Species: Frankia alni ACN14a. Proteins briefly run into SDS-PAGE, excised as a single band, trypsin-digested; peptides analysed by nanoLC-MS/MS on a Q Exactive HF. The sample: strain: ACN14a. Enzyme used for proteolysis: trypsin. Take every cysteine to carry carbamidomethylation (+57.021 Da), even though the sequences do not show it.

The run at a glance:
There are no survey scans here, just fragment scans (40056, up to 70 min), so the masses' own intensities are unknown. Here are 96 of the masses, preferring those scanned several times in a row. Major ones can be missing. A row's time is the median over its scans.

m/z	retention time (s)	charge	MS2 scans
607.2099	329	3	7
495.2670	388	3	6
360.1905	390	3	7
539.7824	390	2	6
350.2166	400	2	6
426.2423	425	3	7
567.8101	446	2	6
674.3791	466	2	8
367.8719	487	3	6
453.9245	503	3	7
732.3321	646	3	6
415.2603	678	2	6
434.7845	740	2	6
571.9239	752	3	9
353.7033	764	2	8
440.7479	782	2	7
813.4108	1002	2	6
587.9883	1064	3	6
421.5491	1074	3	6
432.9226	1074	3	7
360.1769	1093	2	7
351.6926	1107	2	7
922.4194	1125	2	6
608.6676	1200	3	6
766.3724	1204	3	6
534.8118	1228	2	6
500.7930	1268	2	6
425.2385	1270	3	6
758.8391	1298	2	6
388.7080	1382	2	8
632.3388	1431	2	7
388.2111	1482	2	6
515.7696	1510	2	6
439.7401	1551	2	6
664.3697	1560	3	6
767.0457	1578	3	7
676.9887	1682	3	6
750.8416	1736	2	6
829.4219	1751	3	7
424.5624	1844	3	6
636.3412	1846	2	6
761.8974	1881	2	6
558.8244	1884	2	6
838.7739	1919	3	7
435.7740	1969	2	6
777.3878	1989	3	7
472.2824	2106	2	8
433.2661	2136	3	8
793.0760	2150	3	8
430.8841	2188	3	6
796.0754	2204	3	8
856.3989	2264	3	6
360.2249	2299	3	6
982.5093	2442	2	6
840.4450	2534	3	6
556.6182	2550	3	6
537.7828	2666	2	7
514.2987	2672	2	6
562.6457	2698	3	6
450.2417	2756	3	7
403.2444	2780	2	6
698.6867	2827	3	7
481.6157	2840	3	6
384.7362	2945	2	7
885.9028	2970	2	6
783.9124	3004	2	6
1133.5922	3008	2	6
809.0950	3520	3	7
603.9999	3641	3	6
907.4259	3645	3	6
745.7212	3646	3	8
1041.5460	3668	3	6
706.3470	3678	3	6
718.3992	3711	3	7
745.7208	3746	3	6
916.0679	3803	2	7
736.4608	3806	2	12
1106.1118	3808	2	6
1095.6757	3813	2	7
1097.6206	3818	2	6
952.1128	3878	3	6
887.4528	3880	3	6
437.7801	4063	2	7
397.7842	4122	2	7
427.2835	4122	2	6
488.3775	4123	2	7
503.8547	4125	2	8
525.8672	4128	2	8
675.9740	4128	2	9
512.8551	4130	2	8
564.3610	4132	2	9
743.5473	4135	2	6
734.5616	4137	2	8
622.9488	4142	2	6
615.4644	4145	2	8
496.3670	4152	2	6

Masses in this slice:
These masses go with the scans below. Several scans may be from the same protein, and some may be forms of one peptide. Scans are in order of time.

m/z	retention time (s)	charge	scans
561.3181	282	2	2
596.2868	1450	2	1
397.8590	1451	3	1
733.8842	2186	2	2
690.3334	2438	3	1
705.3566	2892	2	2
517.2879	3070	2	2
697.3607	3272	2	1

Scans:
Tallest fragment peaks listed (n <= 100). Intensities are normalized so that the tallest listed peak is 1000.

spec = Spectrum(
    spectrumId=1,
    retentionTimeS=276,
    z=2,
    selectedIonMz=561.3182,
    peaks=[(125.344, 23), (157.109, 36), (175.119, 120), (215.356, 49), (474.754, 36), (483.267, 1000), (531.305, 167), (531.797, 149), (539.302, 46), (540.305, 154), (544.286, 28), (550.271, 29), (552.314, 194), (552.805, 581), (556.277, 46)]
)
Ions assigned: y1-H2O at 157.109, y1 at 175.119, y10-NH3 2+ at 474.754, b5 at 483.267, precursor-H2O 2+ at 552.314, precursor-NH3 2+ at 552.805
Call: RGPATRPPGGR
Reliability: low
Protein: Polyphosphate glucokinase (Polyphosphate-glucose phosphotransferase) (ppgK, Q0RE01), if the peptide is right

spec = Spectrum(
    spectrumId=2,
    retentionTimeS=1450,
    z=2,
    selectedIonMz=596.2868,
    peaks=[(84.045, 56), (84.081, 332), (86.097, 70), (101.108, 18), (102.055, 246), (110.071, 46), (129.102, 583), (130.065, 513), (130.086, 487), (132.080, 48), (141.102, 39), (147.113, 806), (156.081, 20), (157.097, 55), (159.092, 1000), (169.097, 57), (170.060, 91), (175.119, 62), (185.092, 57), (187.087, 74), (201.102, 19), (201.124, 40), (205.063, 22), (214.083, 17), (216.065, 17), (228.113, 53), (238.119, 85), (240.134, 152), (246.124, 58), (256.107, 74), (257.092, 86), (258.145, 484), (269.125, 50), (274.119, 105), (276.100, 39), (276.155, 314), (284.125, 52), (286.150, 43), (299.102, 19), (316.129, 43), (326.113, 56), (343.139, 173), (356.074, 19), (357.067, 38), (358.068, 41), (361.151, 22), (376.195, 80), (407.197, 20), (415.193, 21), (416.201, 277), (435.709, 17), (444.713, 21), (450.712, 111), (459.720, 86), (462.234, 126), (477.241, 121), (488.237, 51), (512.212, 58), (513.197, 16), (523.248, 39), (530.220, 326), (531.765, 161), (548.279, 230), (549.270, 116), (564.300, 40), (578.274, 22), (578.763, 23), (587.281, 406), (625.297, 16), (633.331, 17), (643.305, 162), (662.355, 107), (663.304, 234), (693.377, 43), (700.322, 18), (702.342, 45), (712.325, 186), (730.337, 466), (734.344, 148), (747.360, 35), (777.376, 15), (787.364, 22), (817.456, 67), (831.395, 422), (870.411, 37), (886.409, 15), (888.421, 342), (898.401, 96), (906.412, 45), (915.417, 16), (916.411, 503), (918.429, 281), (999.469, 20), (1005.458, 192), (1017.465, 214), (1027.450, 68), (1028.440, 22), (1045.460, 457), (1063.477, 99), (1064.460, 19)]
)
Ions assigned: imm. E-H2O at 84.045, imm. K-NH3 at 84.081, imm. L/I at 86.097, imm. K at 101.108, a1 at 102.055, y1-H2O at 129.102, y1-NH3 at 130.086, y1 at 147.113, imm. W at 159.092, int LS at 201.124, int SW-CO at 246.124, int SW-H2O at 256.107, y2-H2O at 258.145, b2-NH3 at 269.125, int SW at 274.119, y2 at 276.155, b2 at 286.150, int WE at 316.129, b3 at 415.193, y7-H2O 2+ at 444.713, y3 at 462.234, b4-H2O at 512.212, b4-NH3 at 513.197, y8-NH3 2+ at 523.248, b4 at 530.220, y8 2+ at 531.765, y4 at 549.270, precursor-H2O 2+ at 587.281, b5-H2O at 625.297, b5 at 643.305, y5 at 662.355, a6 at 702.342, b6-H2O at 712.325, b6 at 730.337, y6 at 777.376, a7 at 888.421, b7-H2O at 898.401, y7 at 906.412, b7 at 916.411, a8 at 1017.465, b8-H2O at 1027.450, b8-NH3 at 1028.440, b8 at 1045.460
Call: EREDLSWEK
Reliability: high
Protein: Polyphosphate glucokinase (Polyphosphate-glucose phosphotransferase) (ppgK, Q0RE01)

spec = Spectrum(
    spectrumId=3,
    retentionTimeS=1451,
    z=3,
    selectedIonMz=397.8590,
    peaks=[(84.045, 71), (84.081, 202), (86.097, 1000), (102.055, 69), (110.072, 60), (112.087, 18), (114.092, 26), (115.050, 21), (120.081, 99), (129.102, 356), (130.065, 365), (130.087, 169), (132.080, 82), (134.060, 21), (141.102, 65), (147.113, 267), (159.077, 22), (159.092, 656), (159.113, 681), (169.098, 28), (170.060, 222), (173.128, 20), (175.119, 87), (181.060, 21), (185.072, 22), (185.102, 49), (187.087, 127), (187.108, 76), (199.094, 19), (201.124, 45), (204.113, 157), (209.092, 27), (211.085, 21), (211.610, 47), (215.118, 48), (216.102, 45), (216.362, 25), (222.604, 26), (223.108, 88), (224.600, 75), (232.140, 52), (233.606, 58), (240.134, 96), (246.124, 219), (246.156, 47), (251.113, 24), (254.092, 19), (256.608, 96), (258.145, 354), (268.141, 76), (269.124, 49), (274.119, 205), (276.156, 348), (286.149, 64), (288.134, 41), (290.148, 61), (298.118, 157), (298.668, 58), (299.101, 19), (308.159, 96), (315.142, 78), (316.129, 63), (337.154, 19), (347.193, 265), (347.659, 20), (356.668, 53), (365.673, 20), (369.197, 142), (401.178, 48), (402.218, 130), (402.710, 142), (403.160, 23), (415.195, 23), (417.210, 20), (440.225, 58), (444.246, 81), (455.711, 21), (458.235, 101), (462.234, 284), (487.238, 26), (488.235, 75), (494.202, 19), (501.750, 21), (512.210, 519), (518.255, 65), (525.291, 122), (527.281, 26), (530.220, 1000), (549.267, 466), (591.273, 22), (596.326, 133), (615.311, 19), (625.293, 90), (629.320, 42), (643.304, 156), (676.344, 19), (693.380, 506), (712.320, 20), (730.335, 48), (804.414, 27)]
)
The same neutral mass as scan 2, in a different charge state and at about the same time. Shared peaks include scan 2's b3, b4, b5, b6, y1, y2, y3 and y4.
Ions assigned: imm. E-H2O at 84.045, imm. K-NH3 at 84.081, imm. L/I at 86.097, a1 at 102.055, imm. R-NH3 at 112.087, y1-H2O at 129.102, y1-NH3 at 130.087, y1 at 147.113, imm. W at 159.092, int LS-CO at 173.128, b3-H2O 2+ at 199.094, int LS at 201.124, y3-NH3 2+ at 223.108, int SW-CO at 246.124, b4-H2O 2+ at 256.608, y2-H2O at 258.145, b2-H2O at 268.141, b2-NH3 at 269.124, int SW at 274.119, y2 at 276.156, b2 at 286.149, int WE-CO at 288.134, int WE-H2O at 298.118, int WE at 316.129, b6-H2O 2+ at 356.668, b6 2+ at 365.673, int RED at 401.178, int SWE at 403.160, b3 at 415.195, y3 at 462.234, b4-H2O at 512.210, b4 at 530.220, y4 at 549.267, a5 at 615.311, b5-H2O at 625.293, b5 at 643.304, b6-H2O at 712.320, b6 at 730.335
Call: EREDLSWEK
Reliability: high
Protein: Polyphosphate glucokinase (Polyphosphate-glucose phosphotransferase) (ppgK, Q0RE01)
Likely co-fragmented peptide: SVWQPAGVHGR (3+, m/z 398.54): y1 at 175.119, b2 at 187.108, y2 at 232.140, y3 at 369.197, y5 at 525.291, y6 at 596.326, y7 at 693.380

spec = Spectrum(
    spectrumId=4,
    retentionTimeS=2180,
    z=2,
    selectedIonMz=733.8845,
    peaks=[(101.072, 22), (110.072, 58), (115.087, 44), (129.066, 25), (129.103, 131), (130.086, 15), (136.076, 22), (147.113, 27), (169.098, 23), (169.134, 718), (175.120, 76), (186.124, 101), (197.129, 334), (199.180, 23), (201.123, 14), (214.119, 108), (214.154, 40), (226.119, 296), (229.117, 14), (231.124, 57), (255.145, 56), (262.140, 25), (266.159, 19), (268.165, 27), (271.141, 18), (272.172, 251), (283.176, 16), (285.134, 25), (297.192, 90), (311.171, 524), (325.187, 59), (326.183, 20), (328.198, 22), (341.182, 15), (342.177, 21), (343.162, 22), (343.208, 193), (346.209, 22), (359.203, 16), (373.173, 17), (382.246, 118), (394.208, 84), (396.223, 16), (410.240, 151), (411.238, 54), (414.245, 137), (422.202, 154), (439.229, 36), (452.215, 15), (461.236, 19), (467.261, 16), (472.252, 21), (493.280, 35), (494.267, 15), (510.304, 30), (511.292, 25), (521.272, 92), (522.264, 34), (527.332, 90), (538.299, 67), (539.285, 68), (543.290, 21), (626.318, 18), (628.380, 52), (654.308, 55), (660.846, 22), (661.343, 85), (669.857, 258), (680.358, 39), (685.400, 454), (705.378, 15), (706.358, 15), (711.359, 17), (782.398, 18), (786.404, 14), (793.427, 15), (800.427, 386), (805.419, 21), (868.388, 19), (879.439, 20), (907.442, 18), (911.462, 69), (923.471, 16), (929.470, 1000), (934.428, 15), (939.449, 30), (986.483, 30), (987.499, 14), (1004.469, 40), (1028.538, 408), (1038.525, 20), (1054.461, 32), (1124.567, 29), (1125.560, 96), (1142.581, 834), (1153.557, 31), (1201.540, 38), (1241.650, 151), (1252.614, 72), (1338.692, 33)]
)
Ions assigned: a2 at 101.072, b2 at 129.066, int AP at 169.098, int PV-CO at 169.134, y1 at 175.120, int VN-CO at 186.124, int PV at 197.129, int VE-CO at 201.123, int VN at 214.119, b3 at 226.119, int VE at 229.117, y2-NH3 at 255.145, int APV at 268.165, y2 at 272.172, a4 at 297.192, int PVN at 311.171, b4 at 325.187, y3-NH3 at 326.183, int NVE at 343.162, y3 at 343.208, int PVNV at 410.240, a5 at 411.238, y4 at 414.245, b5-NH3 at 422.202, b5 at 439.229, y5-NH3 at 510.304, b6-NH3 at 521.272, y5 at 527.332, b6 at 538.299, int PVNVE at 539.285, y6 at 628.380, int PVNVED at 654.308, y13-H2O 2+ at 660.846, y13-NH3 2+ at 661.343, y13 2+ at 669.857, y7 at 685.400, y14 2+ at 705.378, y8 at 800.427, y9-H2O at 911.462, y9 at 929.470, y10 at 1028.538, b12 at 1124.567, y11-NH3 at 1125.560, y11 at 1142.581, y12 at 1241.650, y13 at 1338.692
Call: GAPVNVEDGTLAAPR
Reliability: high
Protein: Polyphosphate glucokinase (Polyphosphate-glucose phosphotransferase) (ppgK, Q0RE01)

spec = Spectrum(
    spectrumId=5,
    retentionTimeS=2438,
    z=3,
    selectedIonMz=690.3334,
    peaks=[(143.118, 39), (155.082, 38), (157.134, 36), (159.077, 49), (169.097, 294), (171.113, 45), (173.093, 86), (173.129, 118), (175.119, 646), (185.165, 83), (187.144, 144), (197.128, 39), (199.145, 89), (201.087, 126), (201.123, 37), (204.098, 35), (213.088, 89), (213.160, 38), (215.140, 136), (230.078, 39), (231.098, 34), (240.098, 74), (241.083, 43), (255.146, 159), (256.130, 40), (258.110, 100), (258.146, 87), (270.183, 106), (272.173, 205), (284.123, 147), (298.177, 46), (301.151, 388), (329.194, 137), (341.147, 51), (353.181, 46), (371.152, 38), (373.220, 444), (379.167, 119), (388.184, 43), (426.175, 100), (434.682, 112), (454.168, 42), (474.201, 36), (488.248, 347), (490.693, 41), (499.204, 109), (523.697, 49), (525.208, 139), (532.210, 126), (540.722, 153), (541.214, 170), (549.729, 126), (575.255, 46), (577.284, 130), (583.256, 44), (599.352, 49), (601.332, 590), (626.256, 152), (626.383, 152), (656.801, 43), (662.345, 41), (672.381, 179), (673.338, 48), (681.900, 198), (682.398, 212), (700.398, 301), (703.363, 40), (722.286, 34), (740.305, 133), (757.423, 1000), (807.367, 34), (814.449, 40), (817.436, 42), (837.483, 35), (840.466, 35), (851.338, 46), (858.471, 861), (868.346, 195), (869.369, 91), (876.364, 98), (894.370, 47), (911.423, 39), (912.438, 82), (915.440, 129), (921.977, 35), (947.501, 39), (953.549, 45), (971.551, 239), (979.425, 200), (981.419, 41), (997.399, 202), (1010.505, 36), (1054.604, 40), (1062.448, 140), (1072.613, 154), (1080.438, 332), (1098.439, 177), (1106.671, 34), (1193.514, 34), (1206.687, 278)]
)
Ions assigned: int AT-H2O at 155.082, int TG at 159.077, int AT at 173.093, y1 at 175.119, int VL-CO at 185.165, int TL-CO at 187.144, int TL-H2O at 197.128, int ET-H2O at 213.088, int VL at 213.160, int TL at 215.140, b2 at 230.078, int ET at 231.098, int QE-H2O at 240.098, y2-NH3 at 255.146, int QE at 258.110, int TGV at 258.146, int GVL at 270.183, y2 at 272.173, y3 at 373.220, b8-NH3 2+ at 426.175, b8 2+ at 434.682, b4 at 454.168, y4 at 488.248, b9-NH3 2+ at 490.693, b9 2+ at 499.204, b5 at 525.208, b10-H2O 2+ at 540.722, b10-NH3 2+ at 541.214, b10 2+ at 549.729, y5 at 601.332, b6 at 626.256, b12 2+ at 656.801, y6-H2O at 682.398, y6 at 700.398, b7-H2O at 722.286, b7 at 740.305, y7 at 757.423, y8-H2O at 840.466, b8-NH3 at 851.338, y8 at 858.471, y9-H2O at 953.549, y9 at 971.551, b9 at 997.399, y10-H2O at 1054.604, y10 at 1072.613, b10-H2O at 1080.438, b10 at 1098.439, b11-H2O at 1193.514
Call: DNSHATNQETLTGVLDTPR
Reliability: high
Protein: Protein-L-isoaspartate O-methyltransferase (pcm, Q0RMA8)

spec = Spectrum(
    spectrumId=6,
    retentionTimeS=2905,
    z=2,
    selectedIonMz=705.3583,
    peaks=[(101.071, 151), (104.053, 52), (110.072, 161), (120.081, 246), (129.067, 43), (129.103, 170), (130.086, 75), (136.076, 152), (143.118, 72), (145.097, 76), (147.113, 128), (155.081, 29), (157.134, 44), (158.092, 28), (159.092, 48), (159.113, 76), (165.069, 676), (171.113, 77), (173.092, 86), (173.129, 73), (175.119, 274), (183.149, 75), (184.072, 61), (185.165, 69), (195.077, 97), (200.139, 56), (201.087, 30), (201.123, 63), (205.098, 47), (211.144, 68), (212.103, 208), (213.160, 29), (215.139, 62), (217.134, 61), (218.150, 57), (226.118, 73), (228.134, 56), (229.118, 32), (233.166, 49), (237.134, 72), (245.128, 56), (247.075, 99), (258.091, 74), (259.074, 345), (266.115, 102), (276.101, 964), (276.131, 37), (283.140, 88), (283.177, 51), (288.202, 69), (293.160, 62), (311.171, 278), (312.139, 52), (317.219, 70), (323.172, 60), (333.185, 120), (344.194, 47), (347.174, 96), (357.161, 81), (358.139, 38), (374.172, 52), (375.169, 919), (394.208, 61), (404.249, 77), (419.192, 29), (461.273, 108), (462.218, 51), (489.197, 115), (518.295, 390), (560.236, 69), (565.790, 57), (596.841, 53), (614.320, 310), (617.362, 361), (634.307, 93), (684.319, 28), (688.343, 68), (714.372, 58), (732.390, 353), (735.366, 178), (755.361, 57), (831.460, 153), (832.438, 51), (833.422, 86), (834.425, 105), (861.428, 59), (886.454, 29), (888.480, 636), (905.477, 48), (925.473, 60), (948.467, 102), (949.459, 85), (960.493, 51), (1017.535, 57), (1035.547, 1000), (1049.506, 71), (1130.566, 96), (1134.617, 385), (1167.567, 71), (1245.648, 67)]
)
Ions assigned: imm. Q at 101.071, imm. M at 104.053, imm. F at 120.081, y1-H2O at 129.103, y1-NH3 at 130.086, int GI-CO at 143.118, y1 at 147.113, int GI at 171.113, int QV-CO at 200.139, int FG at 205.098, b2-CH4SO at 212.103, int QV at 228.134, b2-H2O at 258.091, b2-NH3 at 259.074, b2 at 276.101, b3-CH4SO at 311.171, y3 at 317.219, a3 at 347.174, b3-H2O at 357.161, b3 at 375.169, y4 at 404.249, int FGVD at 419.192, y5 at 461.273, y6 at 518.295, y7 at 617.362, y8-H2O at 714.372, y8 at 732.390, y9 at 831.460, y10 at 888.480, y11-H2O at 1017.535, y11 at 1035.547, y12 at 1134.617, y13-NH3 at 1245.648
Call: M(ox)QVFGVDVGGSGIK
Reliability: high
Protein: Polyphosphate glucokinase (Polyphosphate-glucose phosphotransferase) (ppgK, Q0RE01)

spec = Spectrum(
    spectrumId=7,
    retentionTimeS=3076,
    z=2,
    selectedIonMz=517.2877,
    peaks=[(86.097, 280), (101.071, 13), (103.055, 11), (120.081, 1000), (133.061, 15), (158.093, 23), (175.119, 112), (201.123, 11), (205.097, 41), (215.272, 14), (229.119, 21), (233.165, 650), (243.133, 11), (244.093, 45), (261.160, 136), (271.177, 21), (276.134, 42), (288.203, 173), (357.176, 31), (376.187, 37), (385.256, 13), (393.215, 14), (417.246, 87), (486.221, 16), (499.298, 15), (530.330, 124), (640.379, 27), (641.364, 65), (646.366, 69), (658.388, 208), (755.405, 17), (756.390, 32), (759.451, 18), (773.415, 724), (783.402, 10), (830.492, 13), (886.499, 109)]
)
Ions assigned: imm. L/I at 86.097, imm. Q at 101.071, imm. F at 120.081, y1-NH3 at 158.093, y1 at 175.119, int LD-CO at 201.123, int LD at 229.119, a2 at 233.165, int LE at 243.133, int DQ at 244.093, b2 at 261.160, y2-NH3 at 271.177, y2 at 288.203, int LDQ at 357.176, b3 at 376.187, y3 at 417.246, int DQLE at 486.221, y4 at 530.330, y5-H2O at 640.379, y5-NH3 at 641.364, y5 at 658.388, y6-H2O at 755.405, y6-NH3 at 756.390, y6 at 773.415, y7 at 886.499
Call: FLDQLELR
Reliability: high
Protein: Polyphosphate glucokinase (Polyphosphate-glucose phosphotransferase) (ppgK, Q0RE01)

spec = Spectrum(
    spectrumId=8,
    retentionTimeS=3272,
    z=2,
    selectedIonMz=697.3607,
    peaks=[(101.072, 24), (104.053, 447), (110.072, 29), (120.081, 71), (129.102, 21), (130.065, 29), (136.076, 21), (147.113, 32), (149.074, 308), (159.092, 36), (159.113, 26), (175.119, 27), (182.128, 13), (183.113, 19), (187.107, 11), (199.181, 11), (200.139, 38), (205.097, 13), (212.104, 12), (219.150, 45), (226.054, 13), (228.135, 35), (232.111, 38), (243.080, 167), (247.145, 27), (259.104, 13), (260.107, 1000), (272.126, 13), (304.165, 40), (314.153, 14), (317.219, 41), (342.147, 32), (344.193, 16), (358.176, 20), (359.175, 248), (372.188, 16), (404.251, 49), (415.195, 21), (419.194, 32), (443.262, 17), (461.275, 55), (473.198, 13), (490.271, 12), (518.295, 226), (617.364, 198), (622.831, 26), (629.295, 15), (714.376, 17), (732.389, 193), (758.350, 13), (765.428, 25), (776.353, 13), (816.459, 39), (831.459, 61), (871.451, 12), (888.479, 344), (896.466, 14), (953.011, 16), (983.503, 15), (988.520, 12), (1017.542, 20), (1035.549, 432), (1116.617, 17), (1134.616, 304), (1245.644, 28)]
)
Compared with scan 6, the neutral mass is about 16.00 Da lighter. The peaks in common include scan 6's y5, y6, y7, y8, y9, y10, y11 and y12. Moved by the same mass: that scan's b2 to 260.107, b3 to 359.175.
Ions assigned: imm. Q at 101.072, imm. M at 104.053, imm. F at 120.081, y1-H2O at 129.102, y1 at 147.113, int QV-CO at 200.139, int FG at 205.097, int VF-CO at 219.150, int QV at 228.135, a2 at 232.111, b2-NH3 at 243.080, int VF at 247.145, int GGSG at 259.104, b2 at 260.107, int GVD at 272.126, int VFG at 304.165, y3 at 317.219, b3-NH3 at 342.147, b3 at 359.175, y4 at 404.251, int FGVD at 419.194, y5-H2O at 443.262, y5 at 461.275, y6 at 518.295, y7 at 617.364, y13-H2O 2+ at 622.831, y8-H2O at 714.376, y8 at 732.389, y9 at 831.459, y10-NH3 at 871.451, y10 at 888.479, y11-H2O at 1017.542, y11 at 1035.549, y12-H2O at 1116.617, y12 at 1134.616, y13-NH3 at 1245.644
Call: MQVFGVDVGGSGIK
Reliability: high
Protein: Polyphosphate glucokinase (Polyphosphate-glucose phosphotransferase) (ppgK, Q0RE01)

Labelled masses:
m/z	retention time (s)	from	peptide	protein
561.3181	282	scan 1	RGPATRPPGGR (uncertain)	ppgK, if the peptide is right
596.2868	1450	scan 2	EREDLSWEK	ppgK
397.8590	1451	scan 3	EREDLSWEK	ppgK
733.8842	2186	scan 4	GAPVNVEDGTLAAPR	ppgK
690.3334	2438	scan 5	DNSHATNQETLTGVLDTPR	pcm
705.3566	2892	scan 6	M(ox)QVFGVDVGGSGIK	ppgK
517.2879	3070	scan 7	FLDQLELR	ppgK
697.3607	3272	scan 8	MQVFGVDVGGSGIK	ppgK

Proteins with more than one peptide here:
- Scans 2, 3, 4, 6, 7 and 8: 4 peptides of Polyphosphate glucokinase (Polyphosphate-glucose phosphotransferase) (ppgK, Q0RE01). These scans cover residues 1-29, 190-198 and 232-239 of its 289 residues. Scan 1 may belong here too.